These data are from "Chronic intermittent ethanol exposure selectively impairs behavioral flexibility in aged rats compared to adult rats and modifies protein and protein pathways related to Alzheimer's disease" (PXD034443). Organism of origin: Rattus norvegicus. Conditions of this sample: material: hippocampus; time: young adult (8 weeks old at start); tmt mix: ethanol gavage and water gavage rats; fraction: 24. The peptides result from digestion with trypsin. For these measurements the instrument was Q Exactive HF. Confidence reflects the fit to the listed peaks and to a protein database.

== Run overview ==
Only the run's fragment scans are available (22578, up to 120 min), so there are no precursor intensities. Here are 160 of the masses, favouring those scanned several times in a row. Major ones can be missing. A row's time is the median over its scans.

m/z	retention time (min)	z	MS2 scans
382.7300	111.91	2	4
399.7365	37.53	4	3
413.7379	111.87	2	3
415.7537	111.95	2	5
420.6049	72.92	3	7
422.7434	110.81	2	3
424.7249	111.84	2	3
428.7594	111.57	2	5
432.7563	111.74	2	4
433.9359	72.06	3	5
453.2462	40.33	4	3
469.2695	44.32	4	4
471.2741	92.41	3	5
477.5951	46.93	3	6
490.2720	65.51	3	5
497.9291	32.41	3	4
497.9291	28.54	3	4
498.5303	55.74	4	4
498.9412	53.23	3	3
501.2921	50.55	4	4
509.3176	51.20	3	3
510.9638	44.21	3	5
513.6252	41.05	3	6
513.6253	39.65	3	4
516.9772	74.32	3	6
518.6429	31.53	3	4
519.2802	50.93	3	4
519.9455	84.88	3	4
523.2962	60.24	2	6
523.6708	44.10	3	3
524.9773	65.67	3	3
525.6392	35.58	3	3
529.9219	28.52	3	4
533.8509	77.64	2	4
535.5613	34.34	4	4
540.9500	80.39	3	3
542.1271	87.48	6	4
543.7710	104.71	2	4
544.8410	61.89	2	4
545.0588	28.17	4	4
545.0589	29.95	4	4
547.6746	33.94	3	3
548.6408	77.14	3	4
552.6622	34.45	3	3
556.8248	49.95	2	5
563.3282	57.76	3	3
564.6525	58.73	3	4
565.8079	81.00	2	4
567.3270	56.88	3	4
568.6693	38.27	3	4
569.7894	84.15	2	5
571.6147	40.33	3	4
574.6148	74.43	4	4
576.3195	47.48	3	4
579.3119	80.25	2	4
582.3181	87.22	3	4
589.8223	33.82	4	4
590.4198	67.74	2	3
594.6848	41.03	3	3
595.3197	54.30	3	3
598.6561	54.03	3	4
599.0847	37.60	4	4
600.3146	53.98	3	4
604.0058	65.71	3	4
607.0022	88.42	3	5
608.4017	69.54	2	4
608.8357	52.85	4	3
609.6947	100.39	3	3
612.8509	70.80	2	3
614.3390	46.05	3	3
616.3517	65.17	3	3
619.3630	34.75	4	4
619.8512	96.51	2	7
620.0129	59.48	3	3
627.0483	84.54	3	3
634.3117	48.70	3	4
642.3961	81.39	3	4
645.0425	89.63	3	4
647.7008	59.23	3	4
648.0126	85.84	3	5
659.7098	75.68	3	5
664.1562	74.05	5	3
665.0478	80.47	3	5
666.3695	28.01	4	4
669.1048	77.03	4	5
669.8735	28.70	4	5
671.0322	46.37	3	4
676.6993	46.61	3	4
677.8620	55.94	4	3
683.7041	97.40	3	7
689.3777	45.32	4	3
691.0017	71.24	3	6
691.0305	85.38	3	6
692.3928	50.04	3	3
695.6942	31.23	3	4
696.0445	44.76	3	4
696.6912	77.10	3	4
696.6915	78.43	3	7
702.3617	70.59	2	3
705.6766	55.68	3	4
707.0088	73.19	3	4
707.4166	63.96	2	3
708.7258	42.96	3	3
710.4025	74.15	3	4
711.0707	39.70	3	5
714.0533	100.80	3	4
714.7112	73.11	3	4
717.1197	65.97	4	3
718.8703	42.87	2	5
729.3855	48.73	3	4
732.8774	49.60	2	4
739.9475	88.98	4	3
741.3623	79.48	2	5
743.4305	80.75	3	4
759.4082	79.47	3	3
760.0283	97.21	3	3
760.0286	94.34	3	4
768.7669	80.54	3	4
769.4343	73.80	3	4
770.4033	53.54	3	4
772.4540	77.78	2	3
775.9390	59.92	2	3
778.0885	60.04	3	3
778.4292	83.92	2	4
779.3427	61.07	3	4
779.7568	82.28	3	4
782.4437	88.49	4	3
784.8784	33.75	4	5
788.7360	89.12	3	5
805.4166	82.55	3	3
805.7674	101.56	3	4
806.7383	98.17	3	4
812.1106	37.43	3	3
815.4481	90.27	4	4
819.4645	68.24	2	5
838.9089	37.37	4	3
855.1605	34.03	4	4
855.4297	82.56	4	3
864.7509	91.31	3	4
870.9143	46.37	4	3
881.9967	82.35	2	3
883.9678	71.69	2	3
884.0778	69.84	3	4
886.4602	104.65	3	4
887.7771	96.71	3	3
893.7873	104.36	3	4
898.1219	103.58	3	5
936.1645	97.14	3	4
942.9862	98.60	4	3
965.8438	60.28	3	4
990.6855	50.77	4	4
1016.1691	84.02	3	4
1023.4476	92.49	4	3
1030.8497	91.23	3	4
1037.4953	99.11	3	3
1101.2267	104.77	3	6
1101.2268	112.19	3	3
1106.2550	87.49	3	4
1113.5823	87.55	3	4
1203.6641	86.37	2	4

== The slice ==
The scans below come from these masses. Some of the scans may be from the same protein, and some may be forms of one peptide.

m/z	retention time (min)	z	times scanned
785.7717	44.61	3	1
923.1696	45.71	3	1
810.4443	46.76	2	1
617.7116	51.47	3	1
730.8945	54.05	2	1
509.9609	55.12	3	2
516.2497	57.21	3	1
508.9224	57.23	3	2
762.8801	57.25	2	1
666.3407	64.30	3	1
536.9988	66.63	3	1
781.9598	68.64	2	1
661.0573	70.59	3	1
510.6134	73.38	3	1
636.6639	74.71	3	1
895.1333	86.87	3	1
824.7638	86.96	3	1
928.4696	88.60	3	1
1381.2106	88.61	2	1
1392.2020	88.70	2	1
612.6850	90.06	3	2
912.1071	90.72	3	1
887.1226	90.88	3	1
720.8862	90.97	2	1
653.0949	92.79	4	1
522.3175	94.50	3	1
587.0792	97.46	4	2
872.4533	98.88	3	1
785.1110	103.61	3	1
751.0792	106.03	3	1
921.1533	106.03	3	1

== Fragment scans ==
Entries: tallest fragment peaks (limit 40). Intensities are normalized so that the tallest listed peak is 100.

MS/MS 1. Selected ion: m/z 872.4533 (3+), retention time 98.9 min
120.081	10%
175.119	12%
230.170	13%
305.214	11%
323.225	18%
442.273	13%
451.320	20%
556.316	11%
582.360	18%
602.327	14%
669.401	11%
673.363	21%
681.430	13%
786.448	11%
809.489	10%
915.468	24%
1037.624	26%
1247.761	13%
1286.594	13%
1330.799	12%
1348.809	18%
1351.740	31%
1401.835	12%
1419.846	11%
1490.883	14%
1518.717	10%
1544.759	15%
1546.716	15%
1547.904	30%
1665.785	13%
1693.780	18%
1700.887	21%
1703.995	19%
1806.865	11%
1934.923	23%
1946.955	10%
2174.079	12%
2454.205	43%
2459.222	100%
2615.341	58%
Fragment ions: no assignments
Top candidate: unassigned

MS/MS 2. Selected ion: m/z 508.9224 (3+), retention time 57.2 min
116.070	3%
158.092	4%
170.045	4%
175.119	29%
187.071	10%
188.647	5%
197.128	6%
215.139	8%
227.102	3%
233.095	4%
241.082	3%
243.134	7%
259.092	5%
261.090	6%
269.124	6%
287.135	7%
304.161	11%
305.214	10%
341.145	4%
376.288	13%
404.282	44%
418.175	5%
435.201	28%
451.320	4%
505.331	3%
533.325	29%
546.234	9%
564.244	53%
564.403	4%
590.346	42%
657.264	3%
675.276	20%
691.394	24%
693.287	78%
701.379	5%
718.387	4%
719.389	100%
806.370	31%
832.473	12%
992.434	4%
Fragment ions: [(175.119, "y1"), (304.161, "y2"), (435.201, "y3"), (564.244, "y4"), (693.287, "y5"), (806.370, "y6"), (992.434, "y8"), (404.282, "b1"), (533.325, "b2"), (590.346, "b3"), (719.389, "b4"), (832.473, "b5"), (158.092, "y1-NH3"), (287.135, "y2-NH3"), (418.175, "y3-NH3"), (546.234, "y4-H2O"), (675.276, "y5-H2O"), (701.379, "b4-H2O"), (376.288, "a1"), (505.331, "a2"), (691.394, "a4"), (187.071, "internal EG"), (215.139, "internal EL-CO"), (233.095, "internal EM-CO"), (241.082, "internal EE-H2O"), (243.134, "internal EL"), (259.092, "internal EE"), (261.090, "internal EM"), (305.214, "whole tag")]
Top candidate: [TMTpro]-VEGELEEMER
Est. probability: 0.99
From: Myosin-10 (Myh10, Q9JLT0)

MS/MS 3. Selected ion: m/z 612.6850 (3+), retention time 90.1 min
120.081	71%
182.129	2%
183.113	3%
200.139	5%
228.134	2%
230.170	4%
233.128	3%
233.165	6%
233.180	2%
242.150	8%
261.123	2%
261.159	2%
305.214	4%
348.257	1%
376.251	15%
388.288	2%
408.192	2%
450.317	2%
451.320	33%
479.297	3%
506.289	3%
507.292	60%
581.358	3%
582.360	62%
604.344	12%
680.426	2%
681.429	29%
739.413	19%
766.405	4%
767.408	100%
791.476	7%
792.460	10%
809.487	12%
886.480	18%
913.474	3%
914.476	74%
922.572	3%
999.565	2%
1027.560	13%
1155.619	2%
Fragment ions: [(451.320, "y1"), (582.360, "y2"), (681.429, "y3"), (809.487, "y4"), (922.572, "y5"), (376.251, "b1"), (507.292, "b2"), (604.344, "b3"), (767.408, "b4"), (914.476, "b5"), (1027.560, "b6"), (1155.619, "b7"), (791.476, "y4-H2O"), (792.460, "y4-NH3"), (348.257, "a1"), (479.297, "a2"), (739.413, "a4"), (886.480, "a5"), (999.565, "a6"), (200.139, "internal QV-CO"), (228.134, "internal QV"), (233.128, "internal PY-CO"), (233.165, "internal FI-CO"), (242.150, "internal IQ"), (261.123, "internal PY"), (261.159, "internal FI"), (408.192, "internal PYF"), (120.081, "F immonium"), (305.214, "whole tag")]
Top candidate: [TMTpro]-AMPYFIQVMK[TMTpro]
Est. probability: 0.99
From: Clathrin heavy chain 1 (Cltc, P11442)

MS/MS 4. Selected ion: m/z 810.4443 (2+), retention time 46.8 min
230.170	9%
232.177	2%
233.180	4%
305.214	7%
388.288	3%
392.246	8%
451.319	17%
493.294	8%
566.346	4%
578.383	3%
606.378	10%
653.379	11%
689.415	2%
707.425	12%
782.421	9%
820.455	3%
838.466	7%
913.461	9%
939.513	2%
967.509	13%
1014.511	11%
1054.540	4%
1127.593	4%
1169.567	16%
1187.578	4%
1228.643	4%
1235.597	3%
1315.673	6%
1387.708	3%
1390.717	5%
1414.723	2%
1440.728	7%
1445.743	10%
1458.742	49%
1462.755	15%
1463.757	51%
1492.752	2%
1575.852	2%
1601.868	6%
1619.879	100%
Fragment ions: [(451.319, "y1"), (566.346, "y2"), (653.379, "y3"), (782.421, "y4"), (913.461, "y5"), (1014.511, "y6"), (1127.593, "y7"), (1228.643, "y8"), (392.246, "b1"), (493.294, "b2"), (606.378, "b3"), (707.425, "b4"), (838.466, "b5"), (967.509, "b6"), (1054.540, "b7"), (1169.567, "b8"), (689.415, "b4-H2O"), (820.455, "b5-H2O"), (578.383, "a3"), (939.513, "a6"), (1619.879, "precursor"), (305.214, "whole tag")]
Top candidate: [TMTpro]-STLTMESDK[TMTpro]
Est. probability: 0.99
From: Clathrin heavy chain 1 (Cltc, P11442)

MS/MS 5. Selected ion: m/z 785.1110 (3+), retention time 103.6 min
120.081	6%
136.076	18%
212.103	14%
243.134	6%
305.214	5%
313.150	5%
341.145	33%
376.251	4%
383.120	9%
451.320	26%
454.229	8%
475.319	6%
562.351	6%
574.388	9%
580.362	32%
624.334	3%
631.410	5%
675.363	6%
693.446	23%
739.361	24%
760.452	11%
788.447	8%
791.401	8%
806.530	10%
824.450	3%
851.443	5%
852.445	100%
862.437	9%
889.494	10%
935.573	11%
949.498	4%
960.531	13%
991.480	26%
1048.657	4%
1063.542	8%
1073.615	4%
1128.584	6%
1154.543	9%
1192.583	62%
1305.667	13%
Fragment ions: [(451.320, "y1"), (580.362, "y2"), (693.446, "y3"), (806.530, "y4"), (935.573, "y5"), (1048.657, "y6"), (624.334, "b3"), (739.361, "b4"), (852.445, "b5"), (949.498, "b6"), (1063.542, "b7"), (1192.583, "b8"), (1305.667, "b9"), (562.351, "y2-H2O"), (675.363, "b4-CH4SO"), (788.447, "b5-CH4SO"), (1128.584, "b8-CH4SO"), (824.450, "a5"), (212.103, "internal PN"), (243.134, "internal EL"), (341.145, "internal PNE"), (454.229, "internal LPNE"), (305.214, "whole tag")]
Top candidate: [TMTpro]-M[Oxidation]TADLPNELIELLEK[TMTpro]
Est. probability: 0.99
From: Clathrin heavy chain 1 (Cltc, P11442)

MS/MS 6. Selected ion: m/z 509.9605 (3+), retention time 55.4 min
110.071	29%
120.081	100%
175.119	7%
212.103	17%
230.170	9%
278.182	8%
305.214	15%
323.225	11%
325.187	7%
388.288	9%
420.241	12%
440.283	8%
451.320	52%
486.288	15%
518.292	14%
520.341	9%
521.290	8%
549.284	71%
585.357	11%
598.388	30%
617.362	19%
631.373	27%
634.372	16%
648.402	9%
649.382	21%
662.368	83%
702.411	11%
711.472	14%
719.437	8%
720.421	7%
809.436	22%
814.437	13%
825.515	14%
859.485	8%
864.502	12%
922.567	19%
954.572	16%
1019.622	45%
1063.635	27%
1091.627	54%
Fragment ions: [(451.320, "y1"), (520.341, "y2"), (648.402, "y3"), (719.437, "y4"), (420.241, "b1"), (549.284, "b2"), (662.368, "b3"), (809.436, "b4"), (631.373, "y3-NH3"), (702.411, "y4-NH3"), (521.290, "a2"), (634.372, "a3"), (120.081, "F immonium"), (305.214, "whole tag")]
Top candidate: [TMTpro]-DEIFAQS[Dehydrated]K[TMTpro]
Est. probability: 0.90
From: Myosin-10 (Myh10, Q9JLT0)

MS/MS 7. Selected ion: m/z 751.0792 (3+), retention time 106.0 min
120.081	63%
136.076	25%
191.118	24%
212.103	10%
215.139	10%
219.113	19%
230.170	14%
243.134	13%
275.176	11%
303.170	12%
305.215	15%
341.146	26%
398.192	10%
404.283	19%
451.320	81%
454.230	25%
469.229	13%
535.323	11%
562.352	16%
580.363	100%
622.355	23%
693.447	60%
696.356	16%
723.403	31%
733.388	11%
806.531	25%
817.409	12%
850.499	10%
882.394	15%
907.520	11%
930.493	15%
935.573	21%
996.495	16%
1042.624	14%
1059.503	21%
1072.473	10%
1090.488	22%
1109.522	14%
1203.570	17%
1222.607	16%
Compared with scan 5, this peptide measures about 102.10 Da lighter. Shared peaks include that scan's y1, y2, y3, y4 and y5. Moved by the same mass: scan 5's b8 to 1090.488 (b10 here), b9 to 1203.570 (b11 here).
Fragment ions: [(451.320, "y1"), (580.363, "y2"), (693.447, "y3"), (806.531, "y4"), (935.573, "y5"), (219.113, "b2"), (1090.488, "b10"), (1203.570, "b11"), (562.352, "y2-H2O"), (1072.473, "b10-H2O"), (191.118, "a2"), (212.103, "internal PN"), (215.139, "internal EL-CO"), (243.134, "internal EL"), (341.146, "internal PNE"), (454.230, "internal LPNE"), (696.356, "internal PNELIE"), (120.081, "F immonium"), (305.215, "whole tag")]
Top candidate: AFMTADLPNELIELLEK[TMTpro]
Est. probability: 0.99
From: Clathrin heavy chain 1 (Cltc, P11442)

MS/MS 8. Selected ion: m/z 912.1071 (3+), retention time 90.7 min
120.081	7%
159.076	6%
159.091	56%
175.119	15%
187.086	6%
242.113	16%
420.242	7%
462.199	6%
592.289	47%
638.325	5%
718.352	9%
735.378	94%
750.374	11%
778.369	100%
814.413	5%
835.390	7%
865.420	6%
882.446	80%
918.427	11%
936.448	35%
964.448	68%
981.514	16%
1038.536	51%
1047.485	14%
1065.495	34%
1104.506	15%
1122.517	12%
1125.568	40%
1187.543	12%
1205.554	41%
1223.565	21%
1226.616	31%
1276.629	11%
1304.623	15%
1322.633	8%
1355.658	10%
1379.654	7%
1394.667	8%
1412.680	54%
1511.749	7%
Fragment ions: [(175.119, "y1"), (638.325, "y5"), (735.378, "y6"), (882.446, "y7"), (981.514, "y8"), (1038.536, "y9"), (1125.568, "y10"), (1226.616, "y11"), (1355.658, "y12"), (1412.680, "y13"), (1511.749, "y14"), (420.242, "b1"), (592.289, "b3"), (778.369, "b4"), (964.448, "b5"), (1065.495, "b6"), (1122.517, "b7"), (1223.565, "b8"), (1322.633, "b9"), (1379.654, "b10"), (718.352, "y6-NH3"), (865.420, "y7-NH3"), (1394.667, "y13-H2O"), (1047.485, "b6-H2O"), (1104.506, "b7-H2O"), (1205.554, "b8-H2O"), (1304.623, "b9-H2O"), (750.374, "a4"), (936.448, "a5"), (159.076, "internal TG"), (462.199, "internal PSNY"), (120.081, "F immonium"), (159.091, "W immonium")]
Top candidate: [TMTpro]-DGDWWTGTVGETSGVFPSNYVR
Est. probability: 0.99
From: Intersectin-1 (Itsn1, Q9WVE9)

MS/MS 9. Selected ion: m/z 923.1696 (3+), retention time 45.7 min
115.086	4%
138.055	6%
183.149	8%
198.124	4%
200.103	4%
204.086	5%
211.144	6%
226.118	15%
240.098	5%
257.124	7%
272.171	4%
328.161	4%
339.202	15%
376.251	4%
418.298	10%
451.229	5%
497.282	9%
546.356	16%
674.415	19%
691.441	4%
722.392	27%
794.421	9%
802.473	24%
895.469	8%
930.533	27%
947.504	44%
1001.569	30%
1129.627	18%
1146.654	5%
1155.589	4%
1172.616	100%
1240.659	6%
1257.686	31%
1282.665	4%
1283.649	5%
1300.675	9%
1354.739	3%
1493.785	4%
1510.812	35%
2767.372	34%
Fragment ions: [(272.171, "y2"), (497.282, "y4"), (722.392, "y6"), (947.504, "y8"), (1172.616, "y10"), (1300.675, "y11"), (1510.812, "y13"), (418.298, "b1"), (546.356, "b2"), (674.415, "b3"), (802.473, "b4"), (930.533, "b5"), (1001.569, "b6"), (1129.627, "b7"), (1257.686, "b8"), (1354.739, "b9"), (1155.589, "y10-NH3"), (1283.649, "y11-NH3"), (1493.785, "y13-NH3"), (1240.659, "b8-NH3"), (183.149, "internal PL-CO"), (198.124, "internal QP-CO"), (200.103, "internal QA"), (211.144, "internal PL"), (226.118, "internal QP"), (257.124, "internal QQ"), (328.161, "internal QQA"), (339.202, "internal QPL"), (451.229, "internal QPQP")]
Top candidate: [TMTpro]-LQQQQAQQPLQPQPQPQPQPR
Est. probability: 0.99
From: Integrator complex subunit 7 (Ints7, A0ABK0LTG8)

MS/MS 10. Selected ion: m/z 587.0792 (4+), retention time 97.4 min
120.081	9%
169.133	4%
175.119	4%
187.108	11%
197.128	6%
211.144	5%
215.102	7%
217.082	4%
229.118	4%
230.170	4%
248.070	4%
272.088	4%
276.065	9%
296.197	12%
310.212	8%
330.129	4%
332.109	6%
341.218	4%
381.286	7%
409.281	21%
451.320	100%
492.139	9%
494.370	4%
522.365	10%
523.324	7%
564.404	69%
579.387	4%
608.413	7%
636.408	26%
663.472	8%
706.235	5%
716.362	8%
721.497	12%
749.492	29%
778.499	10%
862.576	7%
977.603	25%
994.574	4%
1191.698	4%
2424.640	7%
Fragment ions: [(451.320, "y1"), (564.404, "y2"), (663.472, "y3"), (778.499, "y4"), (994.574, "y6"), (211.144, "b2"), (310.212, "b3"), (409.281, "b4"), (522.365, "b5"), (579.387, "b6"), (636.408, "b7"), (749.492, "b8"), (862.576, "b9"), (977.603, "b10"), (1191.698, "b12"), (381.286, "a4"), (494.370, "a5"), (608.413, "a7"), (721.497, "a8"), (169.133, "internal PV-CO"), (187.108, "internal DV-CO"), (197.128, "internal PV"), (215.102, "internal DV"), (217.082, "internal SE"), (229.118, "internal LD"), (248.070, "internal C[Carbamidomethyl]S"), (276.065, "internal DC[Carbamidomethyl]"), (296.197, "internal PVV"), (330.129, "internal DVD"), (332.109, "internal SED"), (341.218, "internal IGGL"), (492.139, "internal DC[Carbamidomethyl]SE"), (523.324, "internal PVVIGG")]
Top candidate: LPVVIGGLLDVDC[Carbamidomethyl]SEDVIK[TMTpro]
Est. probability: 0.99
From: Clathrin heavy chain 1 (Cltc, P11442)

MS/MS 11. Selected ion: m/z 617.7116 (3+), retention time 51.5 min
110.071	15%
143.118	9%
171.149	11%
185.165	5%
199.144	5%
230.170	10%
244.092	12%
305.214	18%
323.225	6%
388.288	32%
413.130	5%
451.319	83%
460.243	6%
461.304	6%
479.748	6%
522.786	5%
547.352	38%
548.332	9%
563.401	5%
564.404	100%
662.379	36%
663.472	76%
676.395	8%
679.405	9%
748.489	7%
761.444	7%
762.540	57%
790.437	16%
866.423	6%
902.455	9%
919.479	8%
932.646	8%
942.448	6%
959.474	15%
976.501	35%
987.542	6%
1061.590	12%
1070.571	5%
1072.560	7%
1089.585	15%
Fragment ions: [(451.319, "y1"), (564.404, "y2"), (663.472, "y3"), (762.540, "y4"), (932.646, "y6"), (547.352, "b2"), (662.379, "b3"), (790.437, "b4"), (919.479, "b5"), (460.243, "b5++"), (976.501, "b6"), (1089.585, "b7"), (902.455, "b5-NH3"), (959.474, "b6-NH3"), (479.748, "b6-H2O++"), (1072.560, "b7-NH3"), (1061.590, "a7"), (171.149, "internal VV-CO"), (199.144, "internal VV"), (244.092, "internal DQ"), (548.332, "internal K[TMTpro]D"), (676.395, "internal K[TMTpro]DQ"), (305.214, "whole tag")]
Top candidate: NK[TMTpro]DQEGIVVLK[TMTpro]
Est. probability: 0.99
From: Intersectin-1 (Itsn1, Q9WVE9)

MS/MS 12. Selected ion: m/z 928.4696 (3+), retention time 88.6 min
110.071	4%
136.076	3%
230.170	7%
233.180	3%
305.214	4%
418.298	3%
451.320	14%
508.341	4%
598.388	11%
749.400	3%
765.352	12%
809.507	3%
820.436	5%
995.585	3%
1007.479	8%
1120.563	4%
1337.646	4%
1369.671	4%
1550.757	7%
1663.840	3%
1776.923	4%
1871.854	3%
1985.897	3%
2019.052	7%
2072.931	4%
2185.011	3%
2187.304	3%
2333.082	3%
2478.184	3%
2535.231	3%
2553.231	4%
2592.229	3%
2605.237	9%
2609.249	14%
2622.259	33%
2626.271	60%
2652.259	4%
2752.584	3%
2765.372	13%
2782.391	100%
Fragment ions: [(451.320, "y1"), (598.388, "y2"), (1337.646, "y8"), (1550.757, "y10"), (1663.840, "y11"), (1776.923, "y12"), (2019.052, "y14"), (765.352, "b4"), (1007.479, "b6"), (1120.563, "b7"), (1871.854, "b13"), (1985.897, "b14"), (2072.931, "b15"), (2333.082, "b17"), (305.214, "whole tag")]
Top candidate: [TMTpro]-GQC[Carbamidomethyl]DLELINVC[Carbamidomethyl]NENSLFK[TMTpro] with a sodium ion in place of a proton (+21.982 Da); the site is not settled
Est. probability: 0.90
From: Clathrin heavy chain 1 (Cltc, P11442)

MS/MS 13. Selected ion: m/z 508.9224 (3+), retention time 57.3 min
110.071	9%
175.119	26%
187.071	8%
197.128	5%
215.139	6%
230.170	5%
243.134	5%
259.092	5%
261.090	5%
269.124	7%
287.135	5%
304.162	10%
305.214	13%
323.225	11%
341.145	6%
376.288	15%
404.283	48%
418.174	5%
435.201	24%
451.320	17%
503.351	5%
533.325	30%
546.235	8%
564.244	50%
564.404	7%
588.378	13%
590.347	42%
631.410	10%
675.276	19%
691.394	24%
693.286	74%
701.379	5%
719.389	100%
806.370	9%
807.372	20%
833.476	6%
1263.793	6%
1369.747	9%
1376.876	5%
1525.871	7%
Same precursor as scan 2 and at about the same time. Shared peaks include that scan's b3, b4, y1, y2, y3, y4, y5 and y6.
Fragment ions: [(175.119, "y1"), (304.162, "y2"), (435.201, "y3"), (564.244, "y4"), (693.286, "y5"), (806.370, "y6"), (404.283, "b1"), (533.325, "b2"), (590.347, "b3"), (719.389, "b4"), (287.135, "y2-NH3"), (418.174, "y3-NH3"), (546.235, "y4-H2O"), (675.276, "y5-H2O"), (701.379, "b4-H2O"), (376.288, "a1"), (691.394, "a4"), (187.071, "internal EG"), (215.139, "internal EL-CO"), (243.134, "internal EL"), (259.092, "internal EE"), (261.090, "internal EM"), (305.214, "whole tag")]
Top candidate: [TMTpro]-VEGELEEMER
Est. probability: 0.99
From: Myosin-10 (Myh10, Q9JLT0)

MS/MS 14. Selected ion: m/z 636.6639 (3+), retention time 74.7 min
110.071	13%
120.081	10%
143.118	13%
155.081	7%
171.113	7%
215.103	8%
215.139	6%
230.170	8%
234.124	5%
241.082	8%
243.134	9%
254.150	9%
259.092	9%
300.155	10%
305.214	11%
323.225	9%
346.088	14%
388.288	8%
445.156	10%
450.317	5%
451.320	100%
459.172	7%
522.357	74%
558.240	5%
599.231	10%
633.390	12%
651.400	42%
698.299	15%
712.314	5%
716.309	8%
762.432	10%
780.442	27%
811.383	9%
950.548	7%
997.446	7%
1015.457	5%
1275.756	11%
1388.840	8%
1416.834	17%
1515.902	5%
Fragment ions: [(451.320, "y1"), (522.357, "y2"), (651.400, "y3"), (780.442, "y4"), (950.548, "y6"), (215.103, "b2"), (445.156, "b4"), (558.240, "b5"), (716.309, "b7"), (1015.457, "b10"), (633.390, "y3-H2O"), (762.432, "y4-H2O"), (698.299, "b7-H2O"), (811.383, "b8-H2O"), (997.446, "b10-H2O"), (143.118, "internal LG-CO"), (171.113, "internal LG"), (215.139, "internal TI"), (241.082, "internal EE-H2O"), (243.134, "internal IE"), (259.092, "internal EE"), (300.155, "internal IEG"), (346.088, "internal DDD"), (459.172, "internal DDDL"), (305.214, "whole tag")]
Top candidate: VDDDLGTIEGLEEAK[TMTpro]
Est. probability: 0.99
From: Myosin-10 (Myh10, Q9JLT0)

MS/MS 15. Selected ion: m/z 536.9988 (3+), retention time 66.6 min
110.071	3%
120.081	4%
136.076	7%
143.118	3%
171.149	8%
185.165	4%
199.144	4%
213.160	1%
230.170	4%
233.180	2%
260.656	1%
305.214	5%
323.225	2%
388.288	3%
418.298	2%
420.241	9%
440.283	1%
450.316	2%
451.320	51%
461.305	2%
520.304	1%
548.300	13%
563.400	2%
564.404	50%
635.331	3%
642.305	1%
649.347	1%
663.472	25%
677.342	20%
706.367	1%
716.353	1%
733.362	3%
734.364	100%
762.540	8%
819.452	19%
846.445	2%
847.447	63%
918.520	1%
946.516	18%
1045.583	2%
Relative to scan 11, this peptide measures about 242.14 Da lighter. The peaks in common include that scan's y1, y2, y3 and y4. Moved by the same mass: scan 11's b3 to 420.241 (b1 here), b4 to 548.300 (b2 here), b5 to 677.342 (b3 here), b6 to 734.364 (b4 here), b7 to 847.447 (b5 here).
Fragment ions: [(451.320, "y1"), (564.404, "y2"), (663.472, "y3"), (762.540, "y4"), (420.241, "b1"), (548.300, "b2"), (677.342, "b3"), (734.364, "b4"), (847.447, "b5"), (946.516, "b6"), (1045.583, "b7"), (716.353, "b4-H2O"), (520.304, "a2"), (649.347, "a3"), (706.367, "a4"), (819.452, "a5"), (918.520, "a6"), (171.149, "internal VV-CO"), (185.165, "internal IV-CO"), (199.144, "internal VV"), (213.160, "internal IV"), (305.214, "whole tag")]
Top candidate: [TMTpro]-DQEGIVVLK[TMTpro]
Est. probability: 0.99
From: Intersectin-1 (Itsn1, Q9WVE9)

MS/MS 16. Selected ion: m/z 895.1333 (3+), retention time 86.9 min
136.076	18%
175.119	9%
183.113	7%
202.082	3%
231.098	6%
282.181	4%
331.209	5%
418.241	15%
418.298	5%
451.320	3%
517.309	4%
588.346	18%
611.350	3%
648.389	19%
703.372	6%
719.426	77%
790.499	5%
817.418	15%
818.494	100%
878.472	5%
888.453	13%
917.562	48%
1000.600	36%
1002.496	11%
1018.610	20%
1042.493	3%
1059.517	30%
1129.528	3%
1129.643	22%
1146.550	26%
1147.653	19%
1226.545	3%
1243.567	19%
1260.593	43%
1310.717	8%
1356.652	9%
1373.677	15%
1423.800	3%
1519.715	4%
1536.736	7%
Fragment ions: [(175.119, "y1"), (331.209, "y3"), (418.241, "y4"), (517.309, "y5"), (588.346, "y6"), (703.372, "y7"), (817.418, "y8"), (888.453, "y9"), (1002.496, "y10"), (1059.517, "y11"), (1146.550, "y12"), (1260.593, "y13"), (1373.677, "y14"), (1536.736, "y15"), (418.298, "b1"), (648.389, "b3"), (719.426, "b4"), (818.494, "b5"), (917.562, "b6"), (1018.610, "b7"), (1147.653, "b8"), (1310.717, "b9"), (1423.800, "b10"), (1042.493, "y11-NH3"), (1129.528, "y12-NH3"), (1243.567, "y13-NH3"), (1356.652, "y14-NH3"), (1519.715, "y15-NH3"), (1000.600, "b7-H2O"), (1129.643, "b8-H2O"), (790.499, "a5"), (202.082, "internal NS"), (231.098, "internal TE"), (136.076, "Y immonium")]
Top candidate: [TMTpro]-LTEAVVTEYLNSGNANDAVSGVR
Est. probability: 0.99
From: Eukaryotic translation initiation factor 4 gamma 2 (Eif4g2, A0ABZ3NNC4)

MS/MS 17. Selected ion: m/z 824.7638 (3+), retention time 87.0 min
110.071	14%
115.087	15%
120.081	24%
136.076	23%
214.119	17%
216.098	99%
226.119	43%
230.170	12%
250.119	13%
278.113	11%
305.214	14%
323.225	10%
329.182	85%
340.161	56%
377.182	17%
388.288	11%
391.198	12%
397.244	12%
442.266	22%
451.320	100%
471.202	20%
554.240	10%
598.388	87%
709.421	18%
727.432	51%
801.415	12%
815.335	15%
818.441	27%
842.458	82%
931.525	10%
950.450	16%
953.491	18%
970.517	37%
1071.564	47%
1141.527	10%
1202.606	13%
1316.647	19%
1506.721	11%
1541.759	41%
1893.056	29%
Fragment ions: [(451.320, "y1"), (598.388, "y2"), (727.432, "y3"), (842.458, "y4"), (970.517, "y5"), (1071.564, "y6"), (1202.606, "y7"), (1316.647, "y8"), (1541.759, "y10"), (216.098, "b2"), (329.182, "b3"), (442.266, "b4"), (818.441, "b7"), (931.525, "b8"), (709.421, "y3-H2O"), (953.491, "y5-NH3"), (801.415, "b7-NH3"), (214.119, "internal VN"), (226.119, "internal PQ"), (250.119, "internal NY-CO"), (278.113, "internal NY"), (340.161, "internal PQN"), (377.182, "internal VNY"), (391.198, "internal NYL"), (471.202, "internal PQNM"), (120.081, "F immonium"), (136.076, "Y immonium"), (305.214, "whole tag")]
Top candidate: TNLIVNYLPQNMTQDEFK[TMTpro]
Est. probability: 0.99
From: ELAV-like protein (Elavl3, A0A8I6ATM0)

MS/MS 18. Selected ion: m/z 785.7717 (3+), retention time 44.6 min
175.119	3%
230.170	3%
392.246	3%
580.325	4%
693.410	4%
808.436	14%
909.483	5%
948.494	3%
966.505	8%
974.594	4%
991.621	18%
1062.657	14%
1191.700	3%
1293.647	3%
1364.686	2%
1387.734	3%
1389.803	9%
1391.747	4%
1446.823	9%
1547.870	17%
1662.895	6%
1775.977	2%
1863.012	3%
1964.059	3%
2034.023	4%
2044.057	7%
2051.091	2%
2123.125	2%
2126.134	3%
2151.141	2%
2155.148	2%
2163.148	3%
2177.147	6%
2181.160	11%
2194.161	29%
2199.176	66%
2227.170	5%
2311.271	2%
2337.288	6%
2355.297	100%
Fragment ions: [(175.119, "y1"), (991.621, "y6"), (1062.657, "y7"), (1191.700, "y8"), (1389.803, "y10"), (1446.823, "y11"), (1547.870, "y12"), (1662.895, "y13"), (1775.977, "y14"), (1863.012, "y15"), (1964.059, "y16"), (392.246, "b1"), (580.325, "b3"), (693.410, "b4"), (808.436, "b5"), (909.483, "b6"), (966.505, "b7"), (1293.647, "b10"), (1364.686, "b11"), (974.594, "y6-NH3"), (948.494, "b7-H2O"), (2355.297, "precursor")]
Top candidate: [TMTpro]-STSIDTGPTEAPSSLK[TMTpro]R
Est. probability: 0.99
From: Intersectin-1 (Itsn1, Q9WVE9)

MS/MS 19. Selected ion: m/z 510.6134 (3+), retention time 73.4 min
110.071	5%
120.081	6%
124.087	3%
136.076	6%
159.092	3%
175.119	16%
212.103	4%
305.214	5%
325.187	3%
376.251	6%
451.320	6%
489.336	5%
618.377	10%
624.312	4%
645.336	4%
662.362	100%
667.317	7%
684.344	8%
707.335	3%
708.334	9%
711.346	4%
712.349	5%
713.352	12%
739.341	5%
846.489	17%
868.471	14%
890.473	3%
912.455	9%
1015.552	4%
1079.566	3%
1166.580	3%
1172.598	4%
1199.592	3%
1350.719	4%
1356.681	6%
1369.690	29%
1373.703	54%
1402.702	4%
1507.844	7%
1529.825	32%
Fragment ions: [(175.119, "y1"), (662.362, "y5"), (912.455, "y7"), (376.251, "b1"), (489.336, "b2"), (618.377, "b3"), (868.471, "b5"), (1079.566, "b7"), (645.336, "y5-NH3"), (1529.825, "precursor"), (325.187, "internal PNL"), (136.076, "Y immonium"), (305.214, "whole tag")]
Top candidate: [TMTpro]-ALELDPNLYR with a sodium ion in place of a proton (+21.982 Da) (unlocalised)
Est. probability: 0.90
From: Myosin-10 (Myh10, Q9JLT0) (or a close relative)

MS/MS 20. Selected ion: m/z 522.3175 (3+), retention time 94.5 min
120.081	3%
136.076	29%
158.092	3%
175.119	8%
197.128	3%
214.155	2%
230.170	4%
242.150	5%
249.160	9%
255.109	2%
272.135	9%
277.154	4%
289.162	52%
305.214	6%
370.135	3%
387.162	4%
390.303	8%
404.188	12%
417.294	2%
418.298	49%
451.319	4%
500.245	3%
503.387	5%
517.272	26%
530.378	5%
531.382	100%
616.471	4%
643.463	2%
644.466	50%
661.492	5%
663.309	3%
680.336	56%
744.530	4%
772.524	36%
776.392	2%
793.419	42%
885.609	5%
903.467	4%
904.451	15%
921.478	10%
Fragment ions: [(175.119, "y1"), (289.162, "y2"), (404.188, "y3"), (517.272, "y4"), (680.336, "y5"), (793.419, "y6"), (921.478, "y7"), (418.298, "b1"), (531.382, "b2"), (644.466, "b3"), (772.524, "b4"), (885.609, "b5"), (158.092, "y1-NH3"), (272.135, "y2-NH3"), (387.162, "y3-NH3"), (500.245, "y4-NH3"), (663.309, "y5-NH3"), (776.392, "y6-NH3"), (903.467, "y7-H2O"), (904.451, "y7-NH3"), (390.303, "a1"), (503.387, "a2"), (616.471, "a3"), (744.530, "a4"), (214.155, "internal LQ-CO"), (242.150, "internal LQ"), (249.160, "internal LY-CO"), (277.154, "internal LY"), (136.076, "Y immonium"), (305.214, "whole tag")]
Top candidate: [TMTpro]-LLLQLYLDNR
Est. probability: 0.99
From: COMM domain containing 2 (Predicted), isoform CRA_c (Commd2, A6JVG7)

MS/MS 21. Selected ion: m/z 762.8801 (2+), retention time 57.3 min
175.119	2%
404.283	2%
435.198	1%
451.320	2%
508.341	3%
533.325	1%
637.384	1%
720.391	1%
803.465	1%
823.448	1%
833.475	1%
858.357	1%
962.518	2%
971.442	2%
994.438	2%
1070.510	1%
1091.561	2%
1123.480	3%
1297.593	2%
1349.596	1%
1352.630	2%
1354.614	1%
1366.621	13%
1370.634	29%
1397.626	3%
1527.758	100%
Same neutral mass as scan 2, in a different charge state and at about the same time. The peaks in common include scan 2's b1, b2, y1 and y3.
Fragment ions: [(175.119, "y1"), (435.198, "y3"), (404.283, "b1"), (533.325, "b2")]
Top candidate: [TMTpro]-VEGELEEMER
Est. probability: 0.90
From: Myosin-10 (Myh10, Q9JLT0)

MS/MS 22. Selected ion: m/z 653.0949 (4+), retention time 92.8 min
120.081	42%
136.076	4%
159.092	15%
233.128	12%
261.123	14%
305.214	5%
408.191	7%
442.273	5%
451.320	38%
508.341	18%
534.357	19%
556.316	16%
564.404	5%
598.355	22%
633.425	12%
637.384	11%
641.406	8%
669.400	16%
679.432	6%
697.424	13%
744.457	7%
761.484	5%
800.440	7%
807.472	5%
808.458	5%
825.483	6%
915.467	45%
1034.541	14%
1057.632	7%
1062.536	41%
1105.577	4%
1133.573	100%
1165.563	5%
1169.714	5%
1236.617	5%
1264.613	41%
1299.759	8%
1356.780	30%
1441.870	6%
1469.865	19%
Fragment ions: [(451.320, "y1"), (598.355, "y2"), (697.424, "y3"), (825.483, "y4"), (442.273, "b1"), (556.316, "b2"), (669.400, "b3"), (800.440, "b4"), (915.467, "b5"), (1062.536, "b6"), (1133.573, "b7"), (1264.613, "b8"), (534.357, "y2-CH4SO"), (633.425, "y3-CH4SO"), (761.484, "y4-CH4SO"), (807.472, "y4-H2O"), (808.458, "y4-NH3"), (641.406, "a3"), (1034.541, "a6"), (1105.577, "a7"), (1236.617, "a8"), (233.128, "internal PY-CO"), (261.123, "internal PY"), (408.191, "internal PYF"), (120.081, "F immonium"), (136.076, "Y immonium"), (305.214, "whole tag")]
Top candidate: [TMTpro]-HNIMDFAMPYFIQVM[Oxidation]K[TMTpro]
Est. probability: 0.99
From: Clathrin heavy chain 1 (Cltc, P11442)

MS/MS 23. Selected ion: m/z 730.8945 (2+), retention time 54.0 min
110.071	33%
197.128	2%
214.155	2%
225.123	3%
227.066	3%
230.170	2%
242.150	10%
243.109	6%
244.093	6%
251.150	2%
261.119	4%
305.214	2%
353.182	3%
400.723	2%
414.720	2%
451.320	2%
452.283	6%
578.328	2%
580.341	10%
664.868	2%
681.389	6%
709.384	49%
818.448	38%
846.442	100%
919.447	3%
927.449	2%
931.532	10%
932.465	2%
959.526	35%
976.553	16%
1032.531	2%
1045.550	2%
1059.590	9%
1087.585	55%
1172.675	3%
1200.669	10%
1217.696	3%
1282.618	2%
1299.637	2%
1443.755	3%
Fragment ions: [(261.119, "y2"), (452.283, "b1"), (580.341, "b2"), (709.384, "b3"), (846.442, "b4"), (959.526, "b5"), (1087.585, "b6"), (1200.669, "b7"), (664.868, "b8++"), (243.109, "y2-H2O"), (244.093, "y2-NH3"), (414.720, "b4-H2O++"), (681.389, "a3"), (818.448, "a4"), (931.532, "a5"), (1059.590, "a6"), (1172.675, "a7"), (214.155, "internal LQ-CO"), (242.150, "internal LQ"), (251.150, "internal HL"), (110.071, "H immonium"), (305.214, "whole tag")]
Top candidate: [TMTpro]-FQEHLQLQN
Est. probability: 0.99
From: Clathrin heavy chain 1 (Cltc, P11442)

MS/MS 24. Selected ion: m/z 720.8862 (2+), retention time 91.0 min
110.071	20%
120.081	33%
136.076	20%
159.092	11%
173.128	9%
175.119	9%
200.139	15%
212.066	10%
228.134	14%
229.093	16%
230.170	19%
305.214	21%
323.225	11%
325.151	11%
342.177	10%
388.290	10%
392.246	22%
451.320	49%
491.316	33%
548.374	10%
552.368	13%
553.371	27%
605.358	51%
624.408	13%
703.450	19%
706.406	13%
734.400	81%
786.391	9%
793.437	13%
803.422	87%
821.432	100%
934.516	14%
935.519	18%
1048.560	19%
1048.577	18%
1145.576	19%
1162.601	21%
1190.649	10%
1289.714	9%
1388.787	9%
Fragment ions: [(392.246, "b1"), (491.316, "b2"), (605.358, "b3"), (734.400, "b4"), (821.432, "b5"), (934.516, "b6"), (1048.560, "b7"), (1162.601, "b8"), (803.422, "b5-H2O"), (1145.576, "b8-NH3"), (706.406, "a4"), (793.437, "a5"), (200.139, "internal LN-CO"), (228.134, "internal LN"), (229.093, "internal NN"), (342.177, "internal LNN"), (120.081, "F immonium"), (305.214, "whole tag")]
Top candidate: [TMTpro]-SVNESLNNLF
Est. probability: 0.99
From: Clathrin heavy chain 1 (Cltc, P11442)

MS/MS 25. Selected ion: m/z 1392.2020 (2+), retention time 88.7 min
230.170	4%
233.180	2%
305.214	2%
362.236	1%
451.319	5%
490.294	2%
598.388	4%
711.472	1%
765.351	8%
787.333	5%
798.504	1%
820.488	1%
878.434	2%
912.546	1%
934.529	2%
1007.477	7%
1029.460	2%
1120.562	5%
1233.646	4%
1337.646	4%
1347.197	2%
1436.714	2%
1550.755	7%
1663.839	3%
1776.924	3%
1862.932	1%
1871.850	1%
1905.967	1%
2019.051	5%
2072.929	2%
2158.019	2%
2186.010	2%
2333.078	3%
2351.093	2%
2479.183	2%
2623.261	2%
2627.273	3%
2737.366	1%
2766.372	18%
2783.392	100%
The same neutral mass as scan 12, in a different charge state and at about the same time. Shared peaks include scan 12's b17, y1, y2, y8, y10, y11, y12 and y14.
Fragment ions: [(451.319, "y1"), (598.388, "y2"), (711.472, "y3"), (798.504, "y4"), (912.546, "y5"), (1337.646, "y8"), (1436.714, "y9"), (1550.755, "y10"), (1663.839, "y11"), (1776.924, "y12"), (1905.967, "y13"), (2019.051, "y14"), (362.236, "b1"), (490.294, "b2"), (765.351, "b4"), (878.434, "b5"), (1007.477, "b6"), (1120.562, "b7"), (1233.646, "b8"), (1871.850, "b13"), (2072.929, "b15"), (2186.010, "b16"), (2333.078, "b17"), (2158.019, "a16"), (2783.392, "precursor"), (305.214, "whole tag")]
Top candidate: [TMTpro]-GQC[Carbamidomethyl]DLELINVC[Carbamidomethyl]NENSLFK[TMTpro] + a sodium ion in place of a proton (+21.982 Da) (site open)
Est. probability: 0.90
From: Clathrin heavy chain 1 (Cltc, P11442)

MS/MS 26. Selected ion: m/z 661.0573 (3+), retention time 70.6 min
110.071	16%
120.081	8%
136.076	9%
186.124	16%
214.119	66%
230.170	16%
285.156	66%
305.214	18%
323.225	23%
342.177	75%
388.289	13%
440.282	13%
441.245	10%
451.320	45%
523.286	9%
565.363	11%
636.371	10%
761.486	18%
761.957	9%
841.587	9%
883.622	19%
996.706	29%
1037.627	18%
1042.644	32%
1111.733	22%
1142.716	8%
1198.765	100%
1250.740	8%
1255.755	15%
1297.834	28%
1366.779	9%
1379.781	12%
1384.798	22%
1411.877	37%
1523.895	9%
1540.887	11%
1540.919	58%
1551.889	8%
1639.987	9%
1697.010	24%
Fragment ions: no assignments
Top candidate: no reliable match

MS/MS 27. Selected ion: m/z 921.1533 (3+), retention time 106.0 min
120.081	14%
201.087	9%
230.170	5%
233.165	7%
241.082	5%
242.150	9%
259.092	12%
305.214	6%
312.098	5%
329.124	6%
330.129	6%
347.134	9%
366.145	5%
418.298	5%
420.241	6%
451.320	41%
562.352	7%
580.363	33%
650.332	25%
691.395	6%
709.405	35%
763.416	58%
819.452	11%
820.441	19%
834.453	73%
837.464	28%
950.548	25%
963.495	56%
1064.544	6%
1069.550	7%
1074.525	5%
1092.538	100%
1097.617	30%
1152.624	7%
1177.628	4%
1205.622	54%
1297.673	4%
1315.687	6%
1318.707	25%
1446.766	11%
Fragment ions: [(451.320, "y1"), (580.363, "y2"), (709.405, "y3"), (837.464, "y4"), (950.548, "y5"), (1097.617, "y6"), (1315.687, "y7"), (420.241, "b1"), (650.332, "b3"), (763.416, "b4"), (834.453, "b5"), (963.495, "b6"), (1092.538, "b7"), (1205.622, "b8"), (1318.707, "b9"), (1446.766, "b10"), (562.352, "y2-H2O"), (691.395, "y3-H2O"), (819.452, "y4-H2O"), (820.441, "y4-NH3"), (1297.673, "y7-H2O"), (1074.525, "b7-H2O"), (1064.544, "a7"), (1177.628, "a8"), (201.087, "internal AE"), (241.082, "internal EE-H2O"), (242.150, "internal LQ"), (259.092, "internal EE"), (330.129, "internal AEE"), (347.134, "internal QW[Dioxidation]"), (366.145, "internal W[Dioxidation]F"), (120.081, "F immonium"), (305.214, "whole tag")]
Top candidate: [TMTpro]-DTELAEELLQW[Dioxidation]FLQEEK[TMTpro]
Est. probability: 0.90
From: Clathrin heavy chain 1 (Cltc, P11442)

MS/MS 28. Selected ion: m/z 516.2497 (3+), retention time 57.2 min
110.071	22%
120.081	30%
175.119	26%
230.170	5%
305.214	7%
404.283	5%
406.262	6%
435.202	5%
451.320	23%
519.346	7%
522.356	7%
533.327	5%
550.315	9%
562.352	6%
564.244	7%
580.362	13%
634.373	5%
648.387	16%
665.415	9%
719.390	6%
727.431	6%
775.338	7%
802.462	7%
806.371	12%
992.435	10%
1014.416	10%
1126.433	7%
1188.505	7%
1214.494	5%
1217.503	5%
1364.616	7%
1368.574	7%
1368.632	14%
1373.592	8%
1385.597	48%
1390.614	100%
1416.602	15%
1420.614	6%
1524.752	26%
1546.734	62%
Fragment ions: [(175.119, "y1"), (435.202, "y3"), (564.244, "y4"), (1014.416, "y8"), (404.283, "b1"), (533.327, "b2"), (719.390, "b4"), (1126.433, "y9-NH3"), (562.352, "a3"), (1546.734, "precursor"), (305.214, "whole tag")]
Top candidate: [TMTpro]-VEGELEEMER with a sodium ion in place of a proton (+21.982 Da) (unlocalised)
Est. probability: 0.40
From: Myosin-10 (Myh10, Q9JLT0), if the peptide is right

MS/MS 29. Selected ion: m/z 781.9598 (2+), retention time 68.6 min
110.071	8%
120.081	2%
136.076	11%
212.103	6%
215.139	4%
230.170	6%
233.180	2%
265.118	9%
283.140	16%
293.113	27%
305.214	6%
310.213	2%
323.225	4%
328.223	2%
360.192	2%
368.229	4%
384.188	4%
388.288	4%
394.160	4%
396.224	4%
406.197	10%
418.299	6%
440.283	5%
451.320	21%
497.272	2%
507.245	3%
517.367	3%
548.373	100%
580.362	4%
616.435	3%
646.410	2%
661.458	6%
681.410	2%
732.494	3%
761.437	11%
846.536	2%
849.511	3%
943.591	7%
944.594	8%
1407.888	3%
Fragment ions: [(451.320, "y1"), (548.373, "y2"), (661.458, "y3"), (732.494, "y4"), (846.536, "y5"), (943.591, "y6"), (293.113, "b2"), (406.197, "b3"), (265.118, "a2"), (212.103, "internal PN"), (215.139, "internal LT"), (283.140, "internal PNA"), (310.213, "internal ILT-H2O"), (328.223, "internal ILT"), (384.188, "internal TPNA"), (396.224, "internal PNAI"), (136.076, "Y immonium"), (305.214, "whole tag"), (944.594, "y6 isotope")]
Top candidate: YEILTPNAIPK[TMTpro]
Est. probability: 0.99
From: Myosin-10 (Myh10, Q9JLT0)

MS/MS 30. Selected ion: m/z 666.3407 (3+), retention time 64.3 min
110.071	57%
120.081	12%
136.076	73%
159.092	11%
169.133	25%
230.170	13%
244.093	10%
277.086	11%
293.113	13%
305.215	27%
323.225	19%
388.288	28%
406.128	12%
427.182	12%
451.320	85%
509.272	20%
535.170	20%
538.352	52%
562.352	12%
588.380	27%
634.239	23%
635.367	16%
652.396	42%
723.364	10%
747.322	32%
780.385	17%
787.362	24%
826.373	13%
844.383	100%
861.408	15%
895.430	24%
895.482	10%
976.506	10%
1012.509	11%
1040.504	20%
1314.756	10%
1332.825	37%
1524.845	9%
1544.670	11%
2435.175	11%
Fragment ions: [(451.320, "y1"), (538.352, "y2"), (652.396, "y3"), (895.482, "y5"), (277.086, "b2"), (406.128, "b3"), (535.170, "b4"), (634.239, "b5"), (747.322, "b6"), (635.367, "y3-NH3"), (305.215, "whole tag")]
Top candidate: M[Oxidation]EEEVLLLEDQNSK[TMTpro]
Est. probability: 0.99
From: Myosin-10 (Myh10, Q9JLT0)

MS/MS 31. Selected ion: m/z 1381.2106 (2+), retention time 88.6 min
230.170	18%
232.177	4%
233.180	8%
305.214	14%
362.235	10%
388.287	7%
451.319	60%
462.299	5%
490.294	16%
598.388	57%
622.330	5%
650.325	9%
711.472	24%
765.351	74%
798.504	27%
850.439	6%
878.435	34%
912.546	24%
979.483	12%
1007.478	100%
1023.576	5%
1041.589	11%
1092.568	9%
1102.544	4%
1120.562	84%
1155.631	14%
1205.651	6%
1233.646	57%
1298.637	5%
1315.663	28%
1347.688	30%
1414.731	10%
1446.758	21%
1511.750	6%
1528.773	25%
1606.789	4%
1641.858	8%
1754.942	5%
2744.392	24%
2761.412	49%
Relative to scan 12, the neutral mass is about 21.98 Da lighter. Shared peaks include scan 12's b4, b6, b7, y1 and y2. Moved by the same mass: scan 12's y8 to 1315.663, y10 to 1528.773, y11 to 1641.858, y12 to 1754.942.
Fragment ions: [(451.319, "y1"), (598.388, "y2"), (711.472, "y3"), (798.504, "y4"), (912.546, "y5"), (1041.589, "y6"), (1155.631, "y7"), (1315.663, "y8"), (1414.731, "y9"), (1528.773, "y10"), (1641.858, "y11"), (1754.942, "y12"), (362.235, "b1"), (490.294, "b2"), (650.325, "b3"), (765.351, "b4"), (878.435, "b5"), (1007.478, "b6"), (1120.562, "b7"), (1233.646, "b8"), (1347.688, "b9"), (1446.758, "b10"), (1606.789, "b11"), (1023.576, "y6-H2O"), (1298.637, "y8-NH3"), (1511.750, "y10-NH3"), (1102.544, "b7-H2O"), (462.299, "a2"), (622.330, "a3"), (850.439, "a5"), (979.483, "a6"), (1092.568, "a7"), (1205.651, "a8"), (2761.412, "precursor"), (305.214, "whole tag")]
Top candidate: [TMTpro]-GQC[Carbamidomethyl]DLELINVC[Carbamidomethyl]NENSLFK[TMTpro]
Est. probability: 0.99
From: Clathrin heavy chain 1 (Cltc, P11442)

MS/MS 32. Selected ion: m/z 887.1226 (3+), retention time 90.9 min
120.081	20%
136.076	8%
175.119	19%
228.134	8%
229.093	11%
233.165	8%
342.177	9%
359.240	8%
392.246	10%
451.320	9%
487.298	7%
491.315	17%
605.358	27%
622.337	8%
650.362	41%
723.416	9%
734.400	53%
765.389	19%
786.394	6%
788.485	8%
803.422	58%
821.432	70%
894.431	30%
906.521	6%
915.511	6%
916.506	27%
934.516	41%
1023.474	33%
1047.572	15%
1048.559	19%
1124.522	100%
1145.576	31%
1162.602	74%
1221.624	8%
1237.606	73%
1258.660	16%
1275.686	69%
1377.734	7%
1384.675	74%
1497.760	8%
Against scan 24, this peptide measures about 1218.59 Da heavier. Shared peaks include scan 24's b1, b2, b3, b4, b5, b6, b7 and b8.
Fragment ions: [(175.119, "y1"), (359.240, "y3"), (487.298, "y4"), (650.362, "y5"), (765.389, "y6"), (894.431, "y7"), (1023.474, "y8"), (1124.522, "y9"), (1237.606, "y10"), (1384.675, "y11"), (1497.760, "y12"), (392.246, "b1"), (491.315, "b2"), (605.358, "b3"), (734.400, "b4"), (821.432, "b5"), (934.516, "b6"), (1048.559, "b7"), (1162.602, "b8"), (1275.686, "b9"), (803.422, "b5-H2O"), (916.506, "b6-H2O"), (1145.576, "b8-NH3"), (1258.660, "b9-NH3"), (906.521, "a6"), (228.134, "internal LN"), (229.093, "internal NN"), (342.177, "internal LNN"), (120.081, "F immonium"), (136.076, "Y immonium")]
Top candidate: [TMTpro]-SVNESLNNLFITEEDYQALR
Est. probability: 0.99
From: Clathrin heavy chain 1 (Cltc, P11442)

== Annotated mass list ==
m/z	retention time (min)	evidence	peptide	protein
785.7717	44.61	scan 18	[TMTpro]-STSIDTGPTEAPSSLK[TMTpro]R	Itsn1
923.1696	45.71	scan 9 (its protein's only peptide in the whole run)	[TMTpro]-LQQQQAQQPLQPQPQPQPQPR	Ints7 (rests on one peptide)
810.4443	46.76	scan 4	[TMTpro]-STLTMESDK[TMTpro]	Cltc
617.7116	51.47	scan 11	NK[TMTpro]DQEGIVVLK[TMTpro]	Itsn1
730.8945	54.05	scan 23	[TMTpro]-FQEHLQLQN	Cltc
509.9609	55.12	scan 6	[TMTpro]-DEIFAQS[Dehydrated]K[TMTpro]	Myh10
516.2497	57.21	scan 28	[TMTpro]-VEGELEEMER with a sodium ion in place of a proton (+21.982 Da); the site is not settled (only a guess)	Myh10, if the peptide is right
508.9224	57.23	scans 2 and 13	[TMTpro]-VEGELEEMER	Myh10
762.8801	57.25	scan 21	[TMTpro]-VEGELEEMER	Myh10
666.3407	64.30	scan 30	M[Oxidation]EEEVLLLEDQNSK[TMTpro]	Myh10
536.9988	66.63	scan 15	[TMTpro]-DQEGIVVLK[TMTpro]	Itsn1
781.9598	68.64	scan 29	YEILTPNAIPK[TMTpro]	Myh10
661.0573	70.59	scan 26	unassigned	-
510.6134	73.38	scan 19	[TMTpro]-ALELDPNLYR, carrying a sodium ion in place of a proton (+21.982 Da) at an undetermined site	Myh10 (or a close relative)
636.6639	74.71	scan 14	VDDDLGTIEGLEEAK[TMTpro]	Myh10
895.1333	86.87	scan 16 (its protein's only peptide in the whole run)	[TMTpro]-LTEAVVTEYLNSGNANDAVSGVR	Eif4g2 (rests on one peptide)
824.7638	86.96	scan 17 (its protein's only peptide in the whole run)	TNLIVNYLPQNMTQDEFK[TMTpro]	Elavl3 (rests on one peptide)
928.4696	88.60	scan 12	[TMTpro]-GQC[Carbamidomethyl]DLELINVC[Carbamidomethyl]NENSLFK[TMTpro], carrying a sodium ion in place of a proton (+21.982 Da) at an undetermined site	Cltc
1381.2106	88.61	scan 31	[TMTpro]-GQC[Carbamidomethyl]DLELINVC[Carbamidomethyl]NENSLFK[TMTpro]	Cltc
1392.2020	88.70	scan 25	[TMTpro]-GQC[Carbamidomethyl]DLELINVC[Carbamidomethyl]NENSLFK[TMTpro] with a sodium ion in place of a proton (+21.982 Da); the site is not settled	Cltc
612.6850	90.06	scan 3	[TMTpro]-AMPYFIQVMK[TMTpro]	Cltc
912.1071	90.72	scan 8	[TMTpro]-DGDWWTGTVGETSGVFPSNYVR	Itsn1
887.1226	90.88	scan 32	[TMTpro]-SVNESLNNLFITEEDYQALR	Cltc
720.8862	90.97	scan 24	[TMTpro]-SVNESLNNLF	Cltc
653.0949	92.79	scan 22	[TMTpro]-HNIMDFAMPYFIQVM[Oxidation]K[TMTpro]	Cltc
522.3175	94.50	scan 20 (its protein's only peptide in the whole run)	[TMTpro]-LLLQLYLDNR	Commd2 (rests on one peptide)
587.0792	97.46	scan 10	LPVVIGGLLDVDC[Carbamidomethyl]SEDVIK[TMTpro]	Cltc
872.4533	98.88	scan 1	unassigned	-
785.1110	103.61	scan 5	[TMTpro]-M[Oxidation]TADLPNELIELLEK[TMTpro]	Cltc
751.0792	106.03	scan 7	AFMTADLPNELIELLEK[TMTpro]	Cltc
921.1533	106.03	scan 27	[TMTpro]-DTELAEELLQW[Dioxidation]FLQEEK[TMTpro]	Cltc

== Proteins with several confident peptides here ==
- Scans 2, 6, 13, 14, 19, 21, 29 and 30: 6 peptides of Myosin-10 (Myh10, Q9JLT0). These scans cover residues 728-738, 753-762, 871-880, 983-996, 1380-1394 and 1669-1676 of its 1976 residues. 1 of the peptides could also come from a close relative. Scan 28 may belong here too.
- Scans 3, 4, 5, 7, 10, 12, 22, 23, 24, 25, 27, 31 and 32: 11 peptides of Clathrin heavy chain 1 (Cltc, P11442). These scans cover residues 9-17, 28-36, 812-830, 924-941, 994-1010, 1462-1481, 1546-1562 and 1589-1604 of its 1675 residues.
- Scans 8, 11, 15 and 18: 4 peptides of Intersectin-1 (Itsn1, Q9WVE9). These scans cover residues 461-471, 968-984 and 1027-1048 of its 1713 residues.